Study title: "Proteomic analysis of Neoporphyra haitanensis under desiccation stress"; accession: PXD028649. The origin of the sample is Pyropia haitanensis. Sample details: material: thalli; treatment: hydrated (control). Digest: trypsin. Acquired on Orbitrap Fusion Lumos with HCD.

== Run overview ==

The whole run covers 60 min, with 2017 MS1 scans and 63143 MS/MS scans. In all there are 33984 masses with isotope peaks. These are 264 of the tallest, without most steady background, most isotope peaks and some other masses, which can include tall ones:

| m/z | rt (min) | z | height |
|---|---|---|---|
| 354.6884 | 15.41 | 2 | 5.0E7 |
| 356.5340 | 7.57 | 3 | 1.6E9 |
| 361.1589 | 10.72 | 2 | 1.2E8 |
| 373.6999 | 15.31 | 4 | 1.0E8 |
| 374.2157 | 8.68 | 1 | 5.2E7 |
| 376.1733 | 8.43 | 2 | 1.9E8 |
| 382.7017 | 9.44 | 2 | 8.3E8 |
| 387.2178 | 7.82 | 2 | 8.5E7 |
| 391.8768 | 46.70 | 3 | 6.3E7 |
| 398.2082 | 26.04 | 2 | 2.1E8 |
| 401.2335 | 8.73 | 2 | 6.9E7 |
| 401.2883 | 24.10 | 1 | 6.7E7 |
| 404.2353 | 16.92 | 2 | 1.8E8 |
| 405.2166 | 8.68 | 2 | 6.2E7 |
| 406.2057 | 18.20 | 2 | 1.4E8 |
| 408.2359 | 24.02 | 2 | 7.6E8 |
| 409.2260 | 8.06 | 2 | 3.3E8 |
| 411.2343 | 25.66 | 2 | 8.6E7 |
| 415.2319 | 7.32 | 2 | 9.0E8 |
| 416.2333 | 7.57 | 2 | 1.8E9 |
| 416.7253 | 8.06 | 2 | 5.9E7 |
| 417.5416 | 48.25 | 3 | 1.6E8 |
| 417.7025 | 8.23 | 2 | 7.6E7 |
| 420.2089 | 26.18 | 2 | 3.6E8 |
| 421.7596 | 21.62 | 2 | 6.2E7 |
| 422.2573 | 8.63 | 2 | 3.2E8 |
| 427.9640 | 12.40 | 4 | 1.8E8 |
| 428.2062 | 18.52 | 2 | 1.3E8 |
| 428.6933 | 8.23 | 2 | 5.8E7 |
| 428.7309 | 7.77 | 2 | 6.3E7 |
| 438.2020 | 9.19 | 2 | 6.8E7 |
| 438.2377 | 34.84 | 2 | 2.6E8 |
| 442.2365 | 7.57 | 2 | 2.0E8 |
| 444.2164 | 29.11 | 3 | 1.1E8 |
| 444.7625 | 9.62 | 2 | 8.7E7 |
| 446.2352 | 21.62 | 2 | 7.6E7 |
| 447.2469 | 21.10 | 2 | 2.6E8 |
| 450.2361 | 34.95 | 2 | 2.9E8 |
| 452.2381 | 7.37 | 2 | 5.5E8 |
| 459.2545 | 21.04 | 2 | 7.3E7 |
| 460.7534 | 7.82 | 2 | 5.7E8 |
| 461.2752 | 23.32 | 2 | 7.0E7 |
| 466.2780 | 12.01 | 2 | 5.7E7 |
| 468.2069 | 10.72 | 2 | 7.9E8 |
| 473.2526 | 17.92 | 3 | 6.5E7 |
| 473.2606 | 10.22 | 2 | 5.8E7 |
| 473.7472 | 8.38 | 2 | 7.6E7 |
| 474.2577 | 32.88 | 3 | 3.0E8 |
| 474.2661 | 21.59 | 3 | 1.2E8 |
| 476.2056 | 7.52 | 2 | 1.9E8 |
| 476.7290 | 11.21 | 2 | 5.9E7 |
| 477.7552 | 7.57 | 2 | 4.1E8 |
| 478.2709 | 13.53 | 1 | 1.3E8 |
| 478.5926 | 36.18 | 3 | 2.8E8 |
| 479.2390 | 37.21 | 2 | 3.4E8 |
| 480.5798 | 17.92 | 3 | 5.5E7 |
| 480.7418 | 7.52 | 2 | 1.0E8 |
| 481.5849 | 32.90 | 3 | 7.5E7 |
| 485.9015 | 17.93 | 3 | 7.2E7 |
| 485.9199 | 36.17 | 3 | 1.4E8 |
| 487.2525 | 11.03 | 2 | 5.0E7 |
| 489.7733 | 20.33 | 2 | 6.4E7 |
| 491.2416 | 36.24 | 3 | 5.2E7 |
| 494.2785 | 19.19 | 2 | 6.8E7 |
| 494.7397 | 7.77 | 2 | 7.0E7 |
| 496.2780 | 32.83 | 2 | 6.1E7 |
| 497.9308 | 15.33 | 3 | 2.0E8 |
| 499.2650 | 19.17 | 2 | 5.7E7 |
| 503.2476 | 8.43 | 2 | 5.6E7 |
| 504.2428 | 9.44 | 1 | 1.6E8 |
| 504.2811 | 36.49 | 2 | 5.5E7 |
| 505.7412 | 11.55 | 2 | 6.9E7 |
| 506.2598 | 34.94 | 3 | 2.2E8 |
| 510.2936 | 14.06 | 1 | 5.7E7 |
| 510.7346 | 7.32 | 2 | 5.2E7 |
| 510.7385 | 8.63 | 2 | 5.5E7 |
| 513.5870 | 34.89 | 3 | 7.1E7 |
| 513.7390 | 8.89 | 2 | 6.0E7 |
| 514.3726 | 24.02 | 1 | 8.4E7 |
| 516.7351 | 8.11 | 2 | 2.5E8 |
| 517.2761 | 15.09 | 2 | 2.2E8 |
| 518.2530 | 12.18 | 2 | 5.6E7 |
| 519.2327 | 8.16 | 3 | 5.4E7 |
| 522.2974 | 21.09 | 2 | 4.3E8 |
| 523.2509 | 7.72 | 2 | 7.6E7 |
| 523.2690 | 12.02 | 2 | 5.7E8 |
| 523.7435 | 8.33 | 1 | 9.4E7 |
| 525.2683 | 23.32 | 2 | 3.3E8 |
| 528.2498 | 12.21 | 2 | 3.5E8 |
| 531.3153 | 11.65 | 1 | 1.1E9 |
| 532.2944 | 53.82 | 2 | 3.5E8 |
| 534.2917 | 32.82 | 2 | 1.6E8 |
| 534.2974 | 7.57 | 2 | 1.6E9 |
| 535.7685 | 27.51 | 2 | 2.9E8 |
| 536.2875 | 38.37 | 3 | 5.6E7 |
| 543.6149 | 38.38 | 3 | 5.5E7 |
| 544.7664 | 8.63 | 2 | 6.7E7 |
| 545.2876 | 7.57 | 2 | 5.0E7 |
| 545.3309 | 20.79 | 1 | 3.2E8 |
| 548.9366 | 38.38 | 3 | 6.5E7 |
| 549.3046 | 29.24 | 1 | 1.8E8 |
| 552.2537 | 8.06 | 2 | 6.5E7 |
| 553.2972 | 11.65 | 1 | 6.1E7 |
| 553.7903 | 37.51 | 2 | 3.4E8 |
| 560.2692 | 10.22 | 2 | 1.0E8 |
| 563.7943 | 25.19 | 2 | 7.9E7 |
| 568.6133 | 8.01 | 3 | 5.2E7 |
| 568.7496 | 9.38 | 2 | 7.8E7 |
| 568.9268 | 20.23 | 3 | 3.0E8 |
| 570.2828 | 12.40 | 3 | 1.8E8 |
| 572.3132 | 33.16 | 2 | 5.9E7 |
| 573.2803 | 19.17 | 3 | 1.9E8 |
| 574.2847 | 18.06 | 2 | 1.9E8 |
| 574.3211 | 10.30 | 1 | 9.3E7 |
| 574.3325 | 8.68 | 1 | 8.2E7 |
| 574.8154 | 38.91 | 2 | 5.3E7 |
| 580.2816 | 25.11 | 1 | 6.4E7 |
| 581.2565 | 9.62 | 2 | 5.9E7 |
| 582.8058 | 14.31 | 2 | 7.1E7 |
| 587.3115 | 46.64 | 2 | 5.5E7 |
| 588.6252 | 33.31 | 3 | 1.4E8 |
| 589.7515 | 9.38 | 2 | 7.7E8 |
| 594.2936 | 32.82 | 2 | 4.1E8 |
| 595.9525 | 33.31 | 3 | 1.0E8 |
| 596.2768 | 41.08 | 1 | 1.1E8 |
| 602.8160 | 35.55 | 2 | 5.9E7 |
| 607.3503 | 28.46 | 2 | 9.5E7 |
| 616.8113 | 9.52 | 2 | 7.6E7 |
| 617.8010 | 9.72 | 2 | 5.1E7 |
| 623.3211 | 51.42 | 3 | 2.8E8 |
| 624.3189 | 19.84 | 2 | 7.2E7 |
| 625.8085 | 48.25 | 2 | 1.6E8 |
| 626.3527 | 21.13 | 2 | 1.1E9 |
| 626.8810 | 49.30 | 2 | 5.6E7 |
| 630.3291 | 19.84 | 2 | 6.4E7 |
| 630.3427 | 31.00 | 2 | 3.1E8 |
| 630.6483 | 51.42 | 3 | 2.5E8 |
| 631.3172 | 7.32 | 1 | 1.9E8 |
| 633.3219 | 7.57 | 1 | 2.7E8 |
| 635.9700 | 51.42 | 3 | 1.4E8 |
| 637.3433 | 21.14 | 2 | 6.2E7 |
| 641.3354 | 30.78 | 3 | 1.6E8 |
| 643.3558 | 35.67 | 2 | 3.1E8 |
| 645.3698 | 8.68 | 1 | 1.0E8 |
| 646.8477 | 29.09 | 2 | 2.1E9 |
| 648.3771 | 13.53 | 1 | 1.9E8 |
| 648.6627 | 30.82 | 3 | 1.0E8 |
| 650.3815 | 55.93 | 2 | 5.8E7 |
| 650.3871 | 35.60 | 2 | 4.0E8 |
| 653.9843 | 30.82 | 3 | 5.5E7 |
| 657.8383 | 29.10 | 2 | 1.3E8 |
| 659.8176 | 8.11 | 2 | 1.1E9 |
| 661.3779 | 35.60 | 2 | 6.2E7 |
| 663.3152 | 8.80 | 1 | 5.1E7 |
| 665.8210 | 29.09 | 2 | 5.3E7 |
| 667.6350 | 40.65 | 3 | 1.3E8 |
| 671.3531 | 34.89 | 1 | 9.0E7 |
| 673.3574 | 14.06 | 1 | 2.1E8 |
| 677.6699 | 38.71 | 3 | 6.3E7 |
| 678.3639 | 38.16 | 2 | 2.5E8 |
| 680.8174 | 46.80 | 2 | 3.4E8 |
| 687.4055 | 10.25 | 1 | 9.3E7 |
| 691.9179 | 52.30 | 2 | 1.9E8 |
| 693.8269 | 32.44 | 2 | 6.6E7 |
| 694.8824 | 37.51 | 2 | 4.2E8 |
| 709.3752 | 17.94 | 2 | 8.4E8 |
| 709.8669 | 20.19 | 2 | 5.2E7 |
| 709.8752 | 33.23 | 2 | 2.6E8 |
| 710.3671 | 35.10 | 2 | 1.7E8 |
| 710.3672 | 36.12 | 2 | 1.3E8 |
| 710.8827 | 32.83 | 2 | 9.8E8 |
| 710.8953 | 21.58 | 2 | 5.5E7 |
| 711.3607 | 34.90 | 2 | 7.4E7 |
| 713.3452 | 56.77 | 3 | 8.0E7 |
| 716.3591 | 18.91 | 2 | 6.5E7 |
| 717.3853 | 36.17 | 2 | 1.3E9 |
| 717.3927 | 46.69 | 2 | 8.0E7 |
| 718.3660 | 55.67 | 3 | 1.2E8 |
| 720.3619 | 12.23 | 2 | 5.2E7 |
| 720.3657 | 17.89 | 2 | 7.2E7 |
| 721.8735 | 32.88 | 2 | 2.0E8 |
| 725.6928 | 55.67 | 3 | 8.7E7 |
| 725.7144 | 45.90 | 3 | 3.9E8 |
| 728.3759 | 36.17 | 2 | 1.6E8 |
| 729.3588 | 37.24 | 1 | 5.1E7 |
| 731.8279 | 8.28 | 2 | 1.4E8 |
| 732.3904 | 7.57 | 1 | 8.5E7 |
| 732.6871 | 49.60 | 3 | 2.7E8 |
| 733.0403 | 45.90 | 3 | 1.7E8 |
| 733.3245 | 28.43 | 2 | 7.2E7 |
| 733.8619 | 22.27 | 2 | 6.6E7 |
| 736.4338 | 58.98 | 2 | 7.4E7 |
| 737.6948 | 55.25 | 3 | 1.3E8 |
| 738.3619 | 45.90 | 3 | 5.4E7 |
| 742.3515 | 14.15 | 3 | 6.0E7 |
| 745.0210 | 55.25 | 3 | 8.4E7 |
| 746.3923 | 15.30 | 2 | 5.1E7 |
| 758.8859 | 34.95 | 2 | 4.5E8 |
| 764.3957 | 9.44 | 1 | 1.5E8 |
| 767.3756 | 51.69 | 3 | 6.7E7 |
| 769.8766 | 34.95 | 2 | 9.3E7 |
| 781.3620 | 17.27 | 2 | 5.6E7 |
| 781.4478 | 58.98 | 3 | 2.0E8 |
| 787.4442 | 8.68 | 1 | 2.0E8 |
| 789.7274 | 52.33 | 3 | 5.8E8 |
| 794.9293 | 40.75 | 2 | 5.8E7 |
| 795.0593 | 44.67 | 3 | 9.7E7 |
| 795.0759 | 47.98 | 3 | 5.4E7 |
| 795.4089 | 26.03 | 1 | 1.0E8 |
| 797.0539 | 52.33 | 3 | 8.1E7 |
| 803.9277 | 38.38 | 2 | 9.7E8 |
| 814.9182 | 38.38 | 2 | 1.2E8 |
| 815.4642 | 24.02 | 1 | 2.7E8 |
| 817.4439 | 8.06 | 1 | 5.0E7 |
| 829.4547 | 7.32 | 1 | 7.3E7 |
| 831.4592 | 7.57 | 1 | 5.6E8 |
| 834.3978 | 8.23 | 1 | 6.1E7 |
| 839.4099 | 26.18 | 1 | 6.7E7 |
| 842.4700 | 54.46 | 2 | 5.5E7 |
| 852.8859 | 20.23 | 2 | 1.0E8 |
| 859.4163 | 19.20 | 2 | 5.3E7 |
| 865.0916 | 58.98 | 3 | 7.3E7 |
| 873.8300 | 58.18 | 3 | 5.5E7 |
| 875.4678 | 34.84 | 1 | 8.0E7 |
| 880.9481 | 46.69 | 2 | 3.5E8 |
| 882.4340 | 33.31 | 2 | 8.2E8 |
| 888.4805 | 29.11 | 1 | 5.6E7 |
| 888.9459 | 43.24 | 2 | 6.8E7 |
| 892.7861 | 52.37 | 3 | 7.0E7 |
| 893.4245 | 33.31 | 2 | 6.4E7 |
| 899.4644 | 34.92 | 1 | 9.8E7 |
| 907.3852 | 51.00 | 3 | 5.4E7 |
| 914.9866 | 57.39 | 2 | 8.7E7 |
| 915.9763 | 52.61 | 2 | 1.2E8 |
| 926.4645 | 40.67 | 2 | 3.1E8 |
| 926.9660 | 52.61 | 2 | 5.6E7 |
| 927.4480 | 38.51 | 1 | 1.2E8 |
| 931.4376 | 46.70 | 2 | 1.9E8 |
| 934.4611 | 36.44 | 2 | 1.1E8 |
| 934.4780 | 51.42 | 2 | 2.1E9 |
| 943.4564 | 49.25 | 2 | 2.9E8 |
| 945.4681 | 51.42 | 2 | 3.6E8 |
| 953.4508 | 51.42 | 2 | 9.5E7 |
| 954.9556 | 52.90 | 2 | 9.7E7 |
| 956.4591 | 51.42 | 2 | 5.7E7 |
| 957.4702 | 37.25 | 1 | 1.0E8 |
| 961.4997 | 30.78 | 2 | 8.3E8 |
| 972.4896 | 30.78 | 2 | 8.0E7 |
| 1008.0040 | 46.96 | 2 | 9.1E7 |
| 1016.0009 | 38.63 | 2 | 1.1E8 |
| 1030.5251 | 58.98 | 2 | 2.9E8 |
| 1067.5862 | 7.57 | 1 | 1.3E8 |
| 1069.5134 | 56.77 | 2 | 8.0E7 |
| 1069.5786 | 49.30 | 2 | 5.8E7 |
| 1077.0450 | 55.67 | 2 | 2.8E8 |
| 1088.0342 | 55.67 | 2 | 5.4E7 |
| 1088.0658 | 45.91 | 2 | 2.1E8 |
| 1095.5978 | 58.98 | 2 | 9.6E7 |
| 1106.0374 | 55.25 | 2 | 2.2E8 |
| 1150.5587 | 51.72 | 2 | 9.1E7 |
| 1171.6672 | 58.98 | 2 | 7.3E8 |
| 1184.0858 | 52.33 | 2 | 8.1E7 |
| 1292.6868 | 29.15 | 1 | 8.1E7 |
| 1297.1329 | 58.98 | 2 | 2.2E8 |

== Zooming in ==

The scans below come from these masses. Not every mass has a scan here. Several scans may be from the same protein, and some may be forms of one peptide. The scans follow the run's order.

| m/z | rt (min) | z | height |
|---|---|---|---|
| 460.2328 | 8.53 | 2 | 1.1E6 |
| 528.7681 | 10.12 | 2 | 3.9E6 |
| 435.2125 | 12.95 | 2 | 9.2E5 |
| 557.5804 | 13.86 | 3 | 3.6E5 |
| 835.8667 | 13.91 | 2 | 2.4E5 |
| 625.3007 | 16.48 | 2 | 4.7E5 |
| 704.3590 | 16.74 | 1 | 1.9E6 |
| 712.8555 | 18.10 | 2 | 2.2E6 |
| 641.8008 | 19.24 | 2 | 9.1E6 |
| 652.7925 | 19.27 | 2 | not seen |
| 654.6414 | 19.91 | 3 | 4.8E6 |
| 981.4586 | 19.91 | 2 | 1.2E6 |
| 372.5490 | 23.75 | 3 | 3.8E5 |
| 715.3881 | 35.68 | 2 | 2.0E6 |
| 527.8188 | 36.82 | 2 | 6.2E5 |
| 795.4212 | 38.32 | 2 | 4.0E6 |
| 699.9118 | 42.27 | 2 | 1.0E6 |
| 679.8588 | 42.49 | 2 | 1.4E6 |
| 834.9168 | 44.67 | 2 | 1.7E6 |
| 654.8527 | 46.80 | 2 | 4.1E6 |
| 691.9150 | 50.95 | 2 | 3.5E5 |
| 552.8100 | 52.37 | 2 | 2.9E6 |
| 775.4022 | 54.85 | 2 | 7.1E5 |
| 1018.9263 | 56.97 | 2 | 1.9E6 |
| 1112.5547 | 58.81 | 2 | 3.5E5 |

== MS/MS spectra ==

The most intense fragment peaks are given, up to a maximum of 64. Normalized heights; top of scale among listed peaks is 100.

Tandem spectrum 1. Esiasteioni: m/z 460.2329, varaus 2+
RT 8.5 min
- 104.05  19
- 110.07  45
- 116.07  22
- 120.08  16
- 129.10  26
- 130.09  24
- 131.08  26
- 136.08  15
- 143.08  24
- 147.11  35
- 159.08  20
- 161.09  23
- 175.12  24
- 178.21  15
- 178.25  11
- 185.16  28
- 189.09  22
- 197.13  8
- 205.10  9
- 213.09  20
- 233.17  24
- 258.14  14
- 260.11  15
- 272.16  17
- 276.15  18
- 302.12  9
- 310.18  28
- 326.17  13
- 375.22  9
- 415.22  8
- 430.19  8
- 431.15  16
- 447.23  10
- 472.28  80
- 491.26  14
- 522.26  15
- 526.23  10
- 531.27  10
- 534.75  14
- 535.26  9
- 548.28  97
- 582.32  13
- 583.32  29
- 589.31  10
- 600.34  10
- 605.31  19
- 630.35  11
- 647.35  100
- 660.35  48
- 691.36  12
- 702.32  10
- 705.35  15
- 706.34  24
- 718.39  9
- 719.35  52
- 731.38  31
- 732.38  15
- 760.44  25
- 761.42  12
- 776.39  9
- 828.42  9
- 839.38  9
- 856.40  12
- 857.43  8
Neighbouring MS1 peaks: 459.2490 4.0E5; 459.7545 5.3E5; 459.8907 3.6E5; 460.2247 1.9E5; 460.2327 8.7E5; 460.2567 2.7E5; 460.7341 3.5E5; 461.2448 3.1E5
Candidate: STMQPVEK (95%)
Source protein: Heat shock protein 70-2 (HSP70-2, V9VFS4, Pyropia haitanensis)
Annotated peaks: M immonium 104.05 | y1-H2O 129.10 | y1-NH3 130.09 | y1 147.11 | a2 161.09 | b2 189.09 | y2-H2O 258.14 | y2 276.15 | b3-H2O 302.12 | y3 375.22 | b4-NH3 431.15 | y4 472.28 | y5-H2O 582.32 | y5-NH3 583.32 | y5 600.34 | y6 731.38

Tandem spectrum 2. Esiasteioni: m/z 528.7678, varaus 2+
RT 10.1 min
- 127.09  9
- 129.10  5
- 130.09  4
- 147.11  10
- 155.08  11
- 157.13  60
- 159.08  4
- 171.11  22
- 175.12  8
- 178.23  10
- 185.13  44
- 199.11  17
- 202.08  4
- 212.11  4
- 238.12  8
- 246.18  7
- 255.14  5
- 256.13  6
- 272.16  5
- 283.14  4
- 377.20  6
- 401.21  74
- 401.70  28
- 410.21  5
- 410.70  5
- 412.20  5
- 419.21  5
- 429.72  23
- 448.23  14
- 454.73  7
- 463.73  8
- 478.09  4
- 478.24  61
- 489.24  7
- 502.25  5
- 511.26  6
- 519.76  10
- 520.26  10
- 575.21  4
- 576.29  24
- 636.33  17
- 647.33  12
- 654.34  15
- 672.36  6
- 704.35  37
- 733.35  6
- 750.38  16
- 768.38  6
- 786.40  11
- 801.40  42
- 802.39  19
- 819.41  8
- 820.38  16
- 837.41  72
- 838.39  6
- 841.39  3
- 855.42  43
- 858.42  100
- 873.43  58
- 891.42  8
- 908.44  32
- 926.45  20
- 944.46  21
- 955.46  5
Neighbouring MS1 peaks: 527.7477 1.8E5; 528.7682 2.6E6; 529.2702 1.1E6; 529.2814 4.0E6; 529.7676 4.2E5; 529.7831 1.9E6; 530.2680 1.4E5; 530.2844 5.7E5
Candidate: TPGPGAQAAMR (99%)
Source protein: Uncharacterized protein (I4F81_004152, A0ACC3BUG7, Pyropia yezoensis)
Annotated peaks: internal-PG-CO 127.09 | internal-PG 155.08 | a2 171.11 | y1 175.12 | b2 199.11 | b3-H2O 238.12 | b3 256.13 | internal-GPGA 283.14 | y3 377.20 | y8++ 401.21 | b5 410.21 | y9++ 429.72 | y4 448.23 | y10++ 478.24 | precursor-H2O++ 519.76 | precursor-NH3++ 520.26 | y5 576.29 | y6 647.33 | y7 704.35 | b9-H2O 733.35 | y8 801.40 | y9-NH3 841.39 | y9 858.42

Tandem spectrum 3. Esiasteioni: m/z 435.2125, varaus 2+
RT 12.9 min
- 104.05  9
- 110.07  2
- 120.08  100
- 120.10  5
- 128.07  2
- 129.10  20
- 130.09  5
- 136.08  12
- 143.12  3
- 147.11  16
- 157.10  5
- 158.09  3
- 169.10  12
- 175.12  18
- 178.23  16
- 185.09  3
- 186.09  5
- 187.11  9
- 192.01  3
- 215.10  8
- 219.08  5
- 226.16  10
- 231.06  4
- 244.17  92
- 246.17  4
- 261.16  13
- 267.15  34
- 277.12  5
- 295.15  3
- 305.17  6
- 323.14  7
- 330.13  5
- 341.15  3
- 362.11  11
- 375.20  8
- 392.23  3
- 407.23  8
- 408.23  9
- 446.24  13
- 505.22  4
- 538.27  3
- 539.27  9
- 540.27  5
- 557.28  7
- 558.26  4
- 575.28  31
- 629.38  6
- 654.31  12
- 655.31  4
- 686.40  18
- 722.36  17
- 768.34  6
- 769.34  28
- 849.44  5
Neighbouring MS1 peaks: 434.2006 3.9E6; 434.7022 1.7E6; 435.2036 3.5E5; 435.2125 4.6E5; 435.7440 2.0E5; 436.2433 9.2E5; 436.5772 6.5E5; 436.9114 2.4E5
Candidate: FFEANNK (99%)
Source protein: Uncharacterized protein (I4F81_001095, A0ACC3BKL2, Pyropia yezoensis)
Annotated peaks: F immonium 120.08 | y1-H2O 129.10 | y1-NH3 130.09 | y1 147.11 | y2 261.16 | a2 267.15 | b2 295.15 | y3 375.20 | y4 446.24 | y5-H2O 557.28 | y5-NH3 558.26 | y5 575.28 | y6 722.36

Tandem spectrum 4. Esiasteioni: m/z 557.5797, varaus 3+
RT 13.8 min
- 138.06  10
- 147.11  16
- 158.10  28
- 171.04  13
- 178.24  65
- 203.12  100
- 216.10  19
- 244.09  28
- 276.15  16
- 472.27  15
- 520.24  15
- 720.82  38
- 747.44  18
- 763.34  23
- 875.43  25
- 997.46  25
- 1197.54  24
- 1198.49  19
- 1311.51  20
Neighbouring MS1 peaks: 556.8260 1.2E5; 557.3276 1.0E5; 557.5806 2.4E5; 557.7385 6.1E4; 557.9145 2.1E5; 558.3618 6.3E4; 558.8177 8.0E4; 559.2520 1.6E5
Candidate: MVNEAESFKDEDEK (90%)
Source protein: Heat shock protein 70-2 (HSP70-2, V9VFS4, Pyropia haitanensis)
Annotated peaks: y1 147.11 | a2 203.12 | internal-NE 244.09 | y2 276.15 | internal-FKDE 520.24 | y12++ 720.82 | y6 763.34 | y8 997.46 | y10 1197.54

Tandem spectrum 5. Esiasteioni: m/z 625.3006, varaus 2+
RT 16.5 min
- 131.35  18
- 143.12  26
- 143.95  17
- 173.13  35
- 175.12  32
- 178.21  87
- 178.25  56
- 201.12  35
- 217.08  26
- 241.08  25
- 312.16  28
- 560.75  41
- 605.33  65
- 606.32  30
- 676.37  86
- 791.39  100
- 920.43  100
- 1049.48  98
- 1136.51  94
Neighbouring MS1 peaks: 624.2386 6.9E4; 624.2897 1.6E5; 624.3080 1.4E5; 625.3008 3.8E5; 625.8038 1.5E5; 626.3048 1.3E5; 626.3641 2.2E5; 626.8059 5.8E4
Candidate: LSEEDASTLER (99%)
Source protein: Heat shock protein 70-2 (HSP70-2, V9VFS4, Pyropia haitanensis)
Annotated peaks: a2 173.13 | y1 175.12 | b2 201.12 | internal-SE 217.08 | y5 605.33 | y6 676.37 | y7 791.39 | y8 920.43 | y9 1049.48 | y10 1136.51

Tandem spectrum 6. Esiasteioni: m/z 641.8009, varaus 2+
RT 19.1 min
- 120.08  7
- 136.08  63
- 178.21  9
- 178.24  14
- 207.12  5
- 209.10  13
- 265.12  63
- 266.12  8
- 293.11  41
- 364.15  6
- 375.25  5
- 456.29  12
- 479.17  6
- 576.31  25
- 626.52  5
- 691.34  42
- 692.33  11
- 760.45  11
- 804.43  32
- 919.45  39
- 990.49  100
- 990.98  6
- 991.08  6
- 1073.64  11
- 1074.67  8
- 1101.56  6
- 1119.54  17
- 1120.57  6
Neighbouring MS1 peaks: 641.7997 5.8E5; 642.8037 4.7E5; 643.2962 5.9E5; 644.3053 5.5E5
Candidate: YEADIDNSISR (99%)
Source protein: Uncharacterized protein (I4F81_000287, A0ACC3BIB7, Pyropia yezoensis)
Annotated peaks: Y immonium 136.08 | a2 265.12 | b2 293.11 | b3 364.15 | y5 576.31 | y6 691.34 | y7 804.43 | y8 919.45 | y9 990.49 | y10 1119.54

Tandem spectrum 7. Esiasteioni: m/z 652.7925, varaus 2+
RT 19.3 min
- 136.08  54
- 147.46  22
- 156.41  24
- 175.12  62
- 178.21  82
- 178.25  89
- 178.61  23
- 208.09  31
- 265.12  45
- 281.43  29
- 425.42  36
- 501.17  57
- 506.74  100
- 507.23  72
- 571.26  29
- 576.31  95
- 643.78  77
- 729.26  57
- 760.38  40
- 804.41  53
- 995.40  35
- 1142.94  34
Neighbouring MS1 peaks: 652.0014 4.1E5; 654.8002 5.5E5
Candidate: none found

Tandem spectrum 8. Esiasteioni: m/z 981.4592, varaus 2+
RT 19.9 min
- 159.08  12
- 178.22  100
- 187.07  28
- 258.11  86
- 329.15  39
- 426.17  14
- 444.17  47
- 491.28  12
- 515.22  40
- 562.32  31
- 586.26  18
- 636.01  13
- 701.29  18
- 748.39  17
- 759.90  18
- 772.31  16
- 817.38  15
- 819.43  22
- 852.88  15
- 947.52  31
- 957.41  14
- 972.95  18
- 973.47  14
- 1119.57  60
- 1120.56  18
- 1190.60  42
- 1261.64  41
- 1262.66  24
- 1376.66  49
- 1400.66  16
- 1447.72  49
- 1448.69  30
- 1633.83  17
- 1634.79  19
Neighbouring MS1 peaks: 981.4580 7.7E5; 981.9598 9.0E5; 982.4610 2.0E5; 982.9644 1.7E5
Candidate: ADADAAQQAASEAAAVAASTTA (40%); alternatively another sequence or form (60%)
Source protein: Uncharacterized protein (I4F81_002577, A0ACC3BQG4, Pyropia yezoensis), if the peptide is right
Annotated peaks: a2 159.08 | b2 187.07 | b3 258.11 | internal-ADAA 329.15 | b5-H2O 426.17 | b5 444.17 | b6 515.22 | precursor-NH3++ 972.95 | y13 1120.56 | y16 1447.72

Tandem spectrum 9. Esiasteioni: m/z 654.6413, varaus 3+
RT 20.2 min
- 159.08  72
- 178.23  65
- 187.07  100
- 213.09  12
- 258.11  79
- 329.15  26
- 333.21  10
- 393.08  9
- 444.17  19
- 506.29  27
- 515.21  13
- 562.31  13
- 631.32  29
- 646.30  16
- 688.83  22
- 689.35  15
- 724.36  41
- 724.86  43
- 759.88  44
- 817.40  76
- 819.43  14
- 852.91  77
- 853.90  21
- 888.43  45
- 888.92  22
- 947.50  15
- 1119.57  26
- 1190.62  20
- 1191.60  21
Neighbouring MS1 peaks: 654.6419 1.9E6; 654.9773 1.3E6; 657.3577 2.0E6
Candidate: ADADAAQQAASEAAAVAASTTA (60%); alternatively another sequence or form (40%)
Source protein: Uncharacterized protein (I4F81_002577, A0ACC3BQG4, Pyropia yezoensis), if the peptide is right
Annotated peaks: a2 159.08 | b2 187.07 | b3 258.11 | internal-ADAA 329.15 | b5 444.17 | b6 515.21 | y14 1191.60

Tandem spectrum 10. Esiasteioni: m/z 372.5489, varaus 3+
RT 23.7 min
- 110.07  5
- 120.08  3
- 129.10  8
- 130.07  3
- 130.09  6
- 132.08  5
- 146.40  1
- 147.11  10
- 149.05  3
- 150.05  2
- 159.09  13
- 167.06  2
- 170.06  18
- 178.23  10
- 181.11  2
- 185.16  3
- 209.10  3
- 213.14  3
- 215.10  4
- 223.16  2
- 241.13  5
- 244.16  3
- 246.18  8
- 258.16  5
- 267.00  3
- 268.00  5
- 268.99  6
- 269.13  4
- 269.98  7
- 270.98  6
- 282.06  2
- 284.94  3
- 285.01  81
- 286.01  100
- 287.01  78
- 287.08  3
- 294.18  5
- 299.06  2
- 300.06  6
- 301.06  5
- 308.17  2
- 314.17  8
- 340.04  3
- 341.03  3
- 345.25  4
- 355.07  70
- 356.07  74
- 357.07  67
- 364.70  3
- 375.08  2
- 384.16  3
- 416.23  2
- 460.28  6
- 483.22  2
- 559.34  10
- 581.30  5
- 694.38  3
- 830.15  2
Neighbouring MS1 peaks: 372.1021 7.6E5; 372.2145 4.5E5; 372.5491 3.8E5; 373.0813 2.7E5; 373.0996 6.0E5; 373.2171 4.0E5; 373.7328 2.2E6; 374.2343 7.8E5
Candidate: LVAHLASEFK at M+1 (70%); alternatively another sequence or form (30%)
Source protein: Heat shock protein 70-2 (HSP70-2, V9VFS4, Pyropia haitanensis), if the peptide is right
Annotated peaks: H immonium 110.07 | F immonium 120.08 | y1-H2O 129.10 | y1-NH3 130.09 | y1 147.11 | a2 185.16 | y2 294.18 | y7++ 416.23 | y5 581.30 | y6 694.38

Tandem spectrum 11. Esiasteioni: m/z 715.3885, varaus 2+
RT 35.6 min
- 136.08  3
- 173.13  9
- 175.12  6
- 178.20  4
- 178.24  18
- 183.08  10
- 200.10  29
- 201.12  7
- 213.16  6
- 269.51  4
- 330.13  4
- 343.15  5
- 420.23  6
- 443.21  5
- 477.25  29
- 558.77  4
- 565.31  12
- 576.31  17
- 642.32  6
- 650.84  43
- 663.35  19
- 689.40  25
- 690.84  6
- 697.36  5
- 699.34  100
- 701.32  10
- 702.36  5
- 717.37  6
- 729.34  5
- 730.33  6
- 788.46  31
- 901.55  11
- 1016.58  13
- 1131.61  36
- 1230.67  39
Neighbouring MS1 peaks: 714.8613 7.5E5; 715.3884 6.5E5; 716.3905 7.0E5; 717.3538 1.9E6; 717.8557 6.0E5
Candidate: AQVDDIVLVGGSTR (99%)
Source protein: Heat shock protein 70-2 (HSP70-2, V9VFS4, Pyropia haitanensis)
Annotated peaks: y1 175.12 | b2-NH3 183.08 | b2 200.10 | internal-IV 213.16 | internal-VDD 330.13 | y4 420.23 | internal-VDDI 443.21 | y5 477.25 | y6 576.31 | y7 689.40 | y8 788.46 | y9 901.55 | y10 1016.58 | y11 1131.61 | y12 1230.67

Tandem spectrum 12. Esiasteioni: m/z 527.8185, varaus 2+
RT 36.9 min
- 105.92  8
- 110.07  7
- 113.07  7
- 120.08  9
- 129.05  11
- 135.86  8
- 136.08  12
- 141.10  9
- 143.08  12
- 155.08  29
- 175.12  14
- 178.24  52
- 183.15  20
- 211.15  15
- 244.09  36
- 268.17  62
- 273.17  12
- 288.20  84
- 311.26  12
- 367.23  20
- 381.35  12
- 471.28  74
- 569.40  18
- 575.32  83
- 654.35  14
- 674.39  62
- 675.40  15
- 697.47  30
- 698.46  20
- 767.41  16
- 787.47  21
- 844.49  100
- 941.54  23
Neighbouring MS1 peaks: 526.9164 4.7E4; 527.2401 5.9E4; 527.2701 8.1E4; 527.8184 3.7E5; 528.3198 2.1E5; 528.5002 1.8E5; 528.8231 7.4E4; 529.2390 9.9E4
Candidate: LPGLVATDIR (99%)
Source protein: Uncharacterized protein (I4F81_009069, A0ACC3C9V5, Pyropia yezoensis)
Annotated peaks: internal-PG 155.08 | y1 175.12 | a2 183.15 | b2 211.15 | b3 268.17 | y2 288.20 | internal-PGLV 367.23 | y9++ 471.28 | y5 575.32 | y6 674.39 | y7 787.47 | y8 844.49 | y9 941.54

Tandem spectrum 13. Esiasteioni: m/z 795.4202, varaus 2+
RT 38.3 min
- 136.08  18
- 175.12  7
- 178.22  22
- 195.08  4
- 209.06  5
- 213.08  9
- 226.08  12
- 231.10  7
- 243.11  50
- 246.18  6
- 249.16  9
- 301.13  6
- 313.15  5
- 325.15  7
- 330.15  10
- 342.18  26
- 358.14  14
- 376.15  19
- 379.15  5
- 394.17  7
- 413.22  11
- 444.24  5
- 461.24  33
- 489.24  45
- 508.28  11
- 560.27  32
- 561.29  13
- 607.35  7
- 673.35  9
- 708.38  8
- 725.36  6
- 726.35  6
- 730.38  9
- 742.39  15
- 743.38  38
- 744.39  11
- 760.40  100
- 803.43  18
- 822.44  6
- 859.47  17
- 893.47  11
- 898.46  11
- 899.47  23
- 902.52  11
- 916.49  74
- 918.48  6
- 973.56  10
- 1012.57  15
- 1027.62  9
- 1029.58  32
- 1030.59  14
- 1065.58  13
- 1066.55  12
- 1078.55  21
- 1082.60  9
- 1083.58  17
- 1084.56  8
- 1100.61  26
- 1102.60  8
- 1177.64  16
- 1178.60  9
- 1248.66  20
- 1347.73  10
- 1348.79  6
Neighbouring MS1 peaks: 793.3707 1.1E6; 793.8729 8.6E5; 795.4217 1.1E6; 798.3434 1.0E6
Candidate: NQVAVNAANTVFDVK (99%)
Source protein: Heat shock protein 70-2 (HSP70-2, V9VFS4, Pyropia haitanensis)
Annotated peaks: b2-NH3 226.08 | b2 243.11 | y2 246.18 | b3-NH3 325.15 | b3 342.18 | b4 413.22 | internal-VFDV 461.24 | y4 508.28 | y5 607.35 | y7 822.44 | y8 893.47 | y10 1078.55 | y11 1177.64 | y12 1248.66 | y13 1347.73

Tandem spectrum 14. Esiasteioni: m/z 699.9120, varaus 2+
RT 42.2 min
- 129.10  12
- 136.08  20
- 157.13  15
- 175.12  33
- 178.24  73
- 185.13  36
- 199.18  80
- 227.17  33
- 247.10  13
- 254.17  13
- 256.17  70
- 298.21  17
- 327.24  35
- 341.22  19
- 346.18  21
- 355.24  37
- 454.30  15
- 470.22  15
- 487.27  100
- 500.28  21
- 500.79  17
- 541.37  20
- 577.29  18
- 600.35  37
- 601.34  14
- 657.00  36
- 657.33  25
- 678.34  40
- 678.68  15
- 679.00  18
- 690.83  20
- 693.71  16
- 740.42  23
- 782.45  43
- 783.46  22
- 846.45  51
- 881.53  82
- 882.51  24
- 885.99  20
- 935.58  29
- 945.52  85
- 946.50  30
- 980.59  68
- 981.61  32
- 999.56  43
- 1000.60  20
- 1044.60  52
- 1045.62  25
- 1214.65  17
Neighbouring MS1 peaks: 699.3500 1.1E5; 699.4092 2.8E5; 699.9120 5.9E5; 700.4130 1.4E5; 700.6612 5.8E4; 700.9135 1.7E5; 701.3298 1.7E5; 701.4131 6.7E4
Candidate: LAAVVVM[Oxidation]VLPNTR (99%)
Source protein: Uncharacterized protein (I4F81_000287, A0ACC3BIB7, Pyropia yezoensis)
Annotated peaks: a2 157.13 | y1 175.12 | b2 185.13 | b3 256.17 | internal-VVV 298.21 | internal-VVM[Oxidation] 346.18 | b4 355.24 | b5 454.30 | y4 487.27 | y5 600.35 | y7-CH4SO 782.45 | y7 846.45 | y8-CH4SO 881.53 | y8 945.52 | y9-CH4SO 980.59 | y9 1044.60

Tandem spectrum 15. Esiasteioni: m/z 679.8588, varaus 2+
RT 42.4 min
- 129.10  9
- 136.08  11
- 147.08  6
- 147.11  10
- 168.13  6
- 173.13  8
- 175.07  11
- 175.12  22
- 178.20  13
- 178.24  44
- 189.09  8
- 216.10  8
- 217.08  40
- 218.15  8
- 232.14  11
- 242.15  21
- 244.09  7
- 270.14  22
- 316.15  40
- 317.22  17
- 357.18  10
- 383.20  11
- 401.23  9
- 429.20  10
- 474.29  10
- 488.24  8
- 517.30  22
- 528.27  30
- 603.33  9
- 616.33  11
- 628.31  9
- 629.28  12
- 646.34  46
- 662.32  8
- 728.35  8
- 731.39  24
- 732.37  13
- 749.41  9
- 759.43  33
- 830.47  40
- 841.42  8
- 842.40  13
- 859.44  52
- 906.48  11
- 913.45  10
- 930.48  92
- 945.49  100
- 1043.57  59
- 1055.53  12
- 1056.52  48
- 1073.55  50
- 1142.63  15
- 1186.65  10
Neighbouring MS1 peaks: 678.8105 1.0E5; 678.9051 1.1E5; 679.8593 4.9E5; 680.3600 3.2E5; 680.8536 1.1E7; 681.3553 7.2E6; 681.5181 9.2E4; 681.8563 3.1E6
Candidate: TDVLAQQEWLR (99%)
Source protein: Uncharacterized protein (I4F81_000287, A0ACC3BIB7, Pyropia yezoensis)
Annotated peaks: y1 175.12 | a2 189.09 | b2 217.08 | b3 316.15 | y3 474.29 | y4 603.33 | y5 731.39 | y6-H2O 841.42 | y6-NH3 842.40 | y6 859.44 | y7-NH3 913.45 | y7 930.48 | y8 1043.57 | y9 1142.63

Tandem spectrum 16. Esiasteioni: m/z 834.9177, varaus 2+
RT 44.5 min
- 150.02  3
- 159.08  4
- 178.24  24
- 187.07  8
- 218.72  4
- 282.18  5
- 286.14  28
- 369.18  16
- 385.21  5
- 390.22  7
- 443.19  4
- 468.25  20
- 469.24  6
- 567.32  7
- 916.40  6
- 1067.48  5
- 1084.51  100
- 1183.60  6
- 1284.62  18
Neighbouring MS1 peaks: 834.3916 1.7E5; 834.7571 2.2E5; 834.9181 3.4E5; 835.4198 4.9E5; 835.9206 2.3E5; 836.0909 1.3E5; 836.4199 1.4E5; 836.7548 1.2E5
Candidate: DAVVTVPAYFTDSQR (99%)
Source protein: Heat shock protein 70-2 (HSP70-2, V9VFS4, Pyropia haitanensis)
Annotated peaks: a2 159.08 | b2 187.07 | b3 286.14 | b4 385.21 | y3 390.22 | b5-H2O 468.25 | b6-H2O 567.32 | y7 916.40 | y9-NH3 1067.48 | y9 1084.51 | y10 1183.60 | y11 1284.62

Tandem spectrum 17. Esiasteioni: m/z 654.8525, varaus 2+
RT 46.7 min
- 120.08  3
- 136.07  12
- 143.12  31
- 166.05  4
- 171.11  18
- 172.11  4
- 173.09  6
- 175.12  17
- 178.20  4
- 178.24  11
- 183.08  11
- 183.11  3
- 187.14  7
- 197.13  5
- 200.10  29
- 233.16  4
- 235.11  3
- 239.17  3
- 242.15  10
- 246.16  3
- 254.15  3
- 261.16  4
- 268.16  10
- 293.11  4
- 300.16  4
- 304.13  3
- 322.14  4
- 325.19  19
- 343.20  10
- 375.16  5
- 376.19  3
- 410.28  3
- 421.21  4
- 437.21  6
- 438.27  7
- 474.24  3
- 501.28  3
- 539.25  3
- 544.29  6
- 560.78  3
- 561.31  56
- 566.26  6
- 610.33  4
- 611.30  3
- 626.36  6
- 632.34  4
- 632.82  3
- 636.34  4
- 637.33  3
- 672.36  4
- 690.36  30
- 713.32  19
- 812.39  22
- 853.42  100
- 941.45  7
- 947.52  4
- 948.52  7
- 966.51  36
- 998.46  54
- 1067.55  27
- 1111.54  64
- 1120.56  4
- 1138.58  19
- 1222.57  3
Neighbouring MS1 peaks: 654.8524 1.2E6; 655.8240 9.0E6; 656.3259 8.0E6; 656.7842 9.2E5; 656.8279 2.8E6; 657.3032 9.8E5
Candidate: GIATLYEPFAGR[Methyl] (65%); alternatively another sequence or form (35%)
Source protein: Uncharacterized protein (I4F81_009202, A0ACC3C8S1, Pyropia yezoensis), if the peptide is right
Annotated peaks: F immonium 120.08 | Y immonium 136.07 | a2 143.12 | b2 171.11 | y1-NH3 172.11 | internal-AT 173.09 | b3 242.15 | y2 246.16 | internal-YE 293.11 | b4-H2O 325.19 | b4 343.20 | b5-H2O 438.27 | y5-NH3 544.29 | y5 561.31 | y6 690.36 | y7 853.42 | y8 966.51 | y9 1067.55 | b11 1120.56 | y10 1138.58

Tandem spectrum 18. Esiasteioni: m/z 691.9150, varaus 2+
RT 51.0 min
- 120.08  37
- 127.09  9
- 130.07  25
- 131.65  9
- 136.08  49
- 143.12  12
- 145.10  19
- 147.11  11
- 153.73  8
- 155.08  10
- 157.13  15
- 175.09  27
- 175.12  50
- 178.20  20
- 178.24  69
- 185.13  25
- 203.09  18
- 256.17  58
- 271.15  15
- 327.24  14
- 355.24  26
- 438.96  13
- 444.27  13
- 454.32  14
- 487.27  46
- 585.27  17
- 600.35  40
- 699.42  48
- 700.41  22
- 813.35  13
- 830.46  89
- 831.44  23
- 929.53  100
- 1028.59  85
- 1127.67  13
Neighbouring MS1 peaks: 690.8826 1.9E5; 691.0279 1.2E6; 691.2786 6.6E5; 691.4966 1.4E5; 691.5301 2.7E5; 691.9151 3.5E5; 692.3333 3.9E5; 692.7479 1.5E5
Relative to scan 14, the neutral mass is about 15.99 Da lighter. Recurring here: scan 14's b2, b3, b4, y1, y4 and y5. Moved by the same mass: scan 14's y7 to 830.46, y8 to 929.53, y9 to 1028.59.
Candidate: LAAVVVMVLPNTR (99%)
Source protein: Uncharacterized protein (I4F81_000287, A0ACC3BIB7, Pyropia yezoensis)
Annotated peaks: a2 157.13 | y1 175.12 | b2 185.13 | b3 256.17 | a4 327.24 | b4 355.24 | y4 487.27 | y5 600.35 | y6 699.42 | y7 830.46 | y8 929.53 | y9 1028.59 | y10 1127.67

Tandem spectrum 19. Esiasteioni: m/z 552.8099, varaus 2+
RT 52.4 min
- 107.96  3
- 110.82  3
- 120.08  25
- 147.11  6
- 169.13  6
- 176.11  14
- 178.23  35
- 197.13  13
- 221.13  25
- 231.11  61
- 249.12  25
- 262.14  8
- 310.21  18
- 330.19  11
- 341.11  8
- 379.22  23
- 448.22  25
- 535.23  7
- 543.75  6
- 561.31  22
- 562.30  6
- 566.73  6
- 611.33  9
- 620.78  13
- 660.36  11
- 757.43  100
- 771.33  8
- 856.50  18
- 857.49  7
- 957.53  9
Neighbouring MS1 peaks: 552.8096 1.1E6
Candidate: FTVPVLWDK (99%)
Source protein: Uncharacterized protein (I4F81_003827, A0ACC3BUL4, Pyropia yezoensis)
Annotated peaks: F immonium 120.08 | y1 147.11 | internal-VP-CO 169.13 | internal-VP 197.13 | a2 221.13 | b2-H2O 231.11 | b2 249.12 | y2 262.14 | internal-PVL 310.21 | b3-H2O 330.19 | y6++ 379.22 | y3 448.22 | y4 561.31 | y5 660.36 | y6 757.43 | y7 856.50 | y8 957.53

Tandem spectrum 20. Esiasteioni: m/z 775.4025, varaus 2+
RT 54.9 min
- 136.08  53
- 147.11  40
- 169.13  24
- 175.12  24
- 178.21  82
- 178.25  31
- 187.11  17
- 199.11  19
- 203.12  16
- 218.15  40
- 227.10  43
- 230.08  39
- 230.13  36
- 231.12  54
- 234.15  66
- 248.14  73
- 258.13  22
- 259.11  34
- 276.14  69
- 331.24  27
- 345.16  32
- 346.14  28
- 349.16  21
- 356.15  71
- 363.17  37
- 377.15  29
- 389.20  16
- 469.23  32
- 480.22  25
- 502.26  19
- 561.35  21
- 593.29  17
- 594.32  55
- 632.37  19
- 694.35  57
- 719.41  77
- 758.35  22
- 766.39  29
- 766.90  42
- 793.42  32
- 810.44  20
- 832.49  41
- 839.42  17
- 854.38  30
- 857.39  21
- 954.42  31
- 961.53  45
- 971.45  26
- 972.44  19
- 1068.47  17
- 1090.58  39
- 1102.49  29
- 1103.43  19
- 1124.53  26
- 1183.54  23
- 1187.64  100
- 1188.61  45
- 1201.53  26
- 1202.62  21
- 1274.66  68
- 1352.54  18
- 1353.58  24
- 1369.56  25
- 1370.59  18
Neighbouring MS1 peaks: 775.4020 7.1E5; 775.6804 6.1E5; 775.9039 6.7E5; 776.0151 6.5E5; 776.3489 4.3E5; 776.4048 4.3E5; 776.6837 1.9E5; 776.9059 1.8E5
Candidate: QFSPEEISAMVLAK (99%)
Source protein: Heat shock protein 70-2 (HSP70-2, V9VFS4, Pyropia haitanensis)
Annotated peaks: y1 147.11 | internal-PE-CO 199.11 | internal-MV-CO 203.12 | y2 218.15 | internal-PE 227.10 | internal-MV 231.12 | a2 248.14 | b2-H2O 258.13 | b2-NH3 259.11 | b2 276.14 | y3 331.24 | b3-H2O 345.16 | b3-NH3 346.14 | internal-PEE 356.15 | b3 363.17 | internal-PEEI 469.23 | y5 561.35 | y11++ 594.32 | y6 632.37 | y7 719.41 | precursor-H2O++ 766.39 | precursor-NH3++ 766.90 | y8 832.49 | y9 961.53 | b9-H2O 971.45 | b9-NH3 972.44 | y10 1090.58 | b10-H2O 1102.49 | y11 1187.64 | b11-H2O 1201.53 | y12 1274.66

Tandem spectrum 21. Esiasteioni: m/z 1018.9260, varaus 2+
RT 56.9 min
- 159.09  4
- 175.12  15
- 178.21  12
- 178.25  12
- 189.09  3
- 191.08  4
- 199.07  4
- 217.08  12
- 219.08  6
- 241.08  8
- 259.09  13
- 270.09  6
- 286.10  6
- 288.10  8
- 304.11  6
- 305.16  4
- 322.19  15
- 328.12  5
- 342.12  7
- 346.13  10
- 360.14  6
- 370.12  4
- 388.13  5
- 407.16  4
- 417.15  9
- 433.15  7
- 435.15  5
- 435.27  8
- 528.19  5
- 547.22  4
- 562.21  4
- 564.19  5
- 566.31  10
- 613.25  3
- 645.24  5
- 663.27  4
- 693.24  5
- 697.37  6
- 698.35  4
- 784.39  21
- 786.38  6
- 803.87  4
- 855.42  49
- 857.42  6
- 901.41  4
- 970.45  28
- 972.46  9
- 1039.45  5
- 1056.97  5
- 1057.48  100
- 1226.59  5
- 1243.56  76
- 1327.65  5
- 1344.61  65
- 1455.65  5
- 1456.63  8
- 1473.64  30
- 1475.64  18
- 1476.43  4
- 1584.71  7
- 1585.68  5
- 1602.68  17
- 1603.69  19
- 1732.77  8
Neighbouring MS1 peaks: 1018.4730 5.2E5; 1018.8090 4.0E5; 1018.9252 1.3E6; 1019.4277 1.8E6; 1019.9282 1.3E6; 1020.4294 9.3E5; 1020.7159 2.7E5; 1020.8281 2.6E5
Candidate: unknown

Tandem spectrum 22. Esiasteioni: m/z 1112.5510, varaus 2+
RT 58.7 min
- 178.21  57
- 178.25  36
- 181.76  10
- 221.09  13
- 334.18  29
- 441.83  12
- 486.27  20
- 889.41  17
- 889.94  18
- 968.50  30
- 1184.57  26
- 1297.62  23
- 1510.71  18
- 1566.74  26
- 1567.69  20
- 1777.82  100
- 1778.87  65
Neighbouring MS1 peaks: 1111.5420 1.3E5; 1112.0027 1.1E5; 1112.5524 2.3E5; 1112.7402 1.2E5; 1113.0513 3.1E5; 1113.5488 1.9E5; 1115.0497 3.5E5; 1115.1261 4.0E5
Candidate: YGIIPNGPDLTDYFTAPVDR (90%)
Source protein: Uncharacterized protein (I4F81_003827, A0ACC3BUL4, Pyropia yezoensis)
Annotated peaks: b2 221.09 | b3 334.18 | y4 486.27 | y16++ 889.41 | y8 968.50 | y10 1184.57 | y11 1297.62 | b14 1566.74 | y16 1777.82

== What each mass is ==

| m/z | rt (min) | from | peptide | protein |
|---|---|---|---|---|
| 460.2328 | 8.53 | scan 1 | STMQPVEK | HSP70-2 |
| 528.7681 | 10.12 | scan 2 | TPGPGAQAAMR | Uncharacterized protein (A0ACC3BUG7) |
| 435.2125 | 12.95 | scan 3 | FFEANNK | Uncharacterized protein (A0ACC3BKL2) |
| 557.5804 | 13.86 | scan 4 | MVNEAESFKDEDEK | HSP70-2 |
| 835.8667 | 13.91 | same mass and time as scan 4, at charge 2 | MVNEAESFKDEDEK | HSP70-2 |
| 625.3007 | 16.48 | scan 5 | LSEEDASTLER | HSP70-2 |
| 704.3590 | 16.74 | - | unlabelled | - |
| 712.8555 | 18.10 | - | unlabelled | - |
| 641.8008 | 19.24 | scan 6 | YEADIDNSISR | Uncharacterized protein (A0ACC3BIB7) |
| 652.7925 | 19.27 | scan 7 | unlabelled | - |
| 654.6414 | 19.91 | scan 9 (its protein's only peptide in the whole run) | ADADAAQQAASEAAAVAASTTA (uncertain) | Uncharacterized protein (A0ACC3BQG4), if the peptide is right (rests on one peptide) |
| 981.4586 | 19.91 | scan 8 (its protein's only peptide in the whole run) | ADADAAQQAASEAAAVAASTTA (only a guess) | Uncharacterized protein (A0ACC3BQG4), if the peptide is right (rests on one peptide) |
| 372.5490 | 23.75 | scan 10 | LVAHLASEFK at M+1 (uncertain) | HSP70-2, if the peptide is right |
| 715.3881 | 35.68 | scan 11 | AQVDDIVLVGGSTR | HSP70-2 |
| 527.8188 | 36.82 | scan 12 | LPGLVATDIR | Uncharacterized protein (A0ACC3C9V5) |
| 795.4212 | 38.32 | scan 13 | NQVAVNAANTVFDVK | HSP70-2 |
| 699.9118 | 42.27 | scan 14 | LAAVVVM[Oxidation]VLPNTR | Uncharacterized protein (A0ACC3BIB7) |
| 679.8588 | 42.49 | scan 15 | TDVLAQQEWLR | Uncharacterized protein (A0ACC3BIB7) |
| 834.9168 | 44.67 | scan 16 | DAVVTVPAYFTDSQR | HSP70-2 |
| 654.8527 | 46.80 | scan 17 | GIATLYEPFAGR[Methyl] (uncertain) | Uncharacterized protein (A0ACC3C8S1), if the peptide is right |
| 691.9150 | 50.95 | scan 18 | LAAVVVMVLPNTR | Uncharacterized protein (A0ACC3BIB7) |
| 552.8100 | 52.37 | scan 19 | FTVPVLWDK | Uncharacterized protein (A0ACC3BUL4) |
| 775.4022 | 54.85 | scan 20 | QFSPEEISAMVLAK | HSP70-2 |
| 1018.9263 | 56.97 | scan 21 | unlabelled | - |
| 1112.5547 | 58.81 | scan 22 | YGIIPNGPDLTDYFTAPVDR | Uncharacterized protein (A0ACC3BUL4) |

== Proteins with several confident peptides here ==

- Scans 1, 4, 5, 11, 13, 16 and 20: 7 peptides of Heat shock protein 70-2 (HSP70-2, V9VFS4, Pyropia haitanensis). These scans cover residues 57-71, 114-127, 142-156, 318-325, 335-348, 524-537 and 569-579 of its 668 residues. Scan 10 may belong here too.
- Scans 6, 14, 15 and 18: 3 peptides of Uncharacterized protein (I4F81_000287, A0ACC3BIB7, Pyropia yezoensis). These scans cover residues 35-45, 75-87 and 103-113 of its 160 residues.
- Scans 19 and 22: 2 peptides of Uncharacterized protein (I4F81_003827, A0ACC3BUL4, Pyropia yezoensis). These scans cover residues 222-230 and 398-417 of its 422 residues.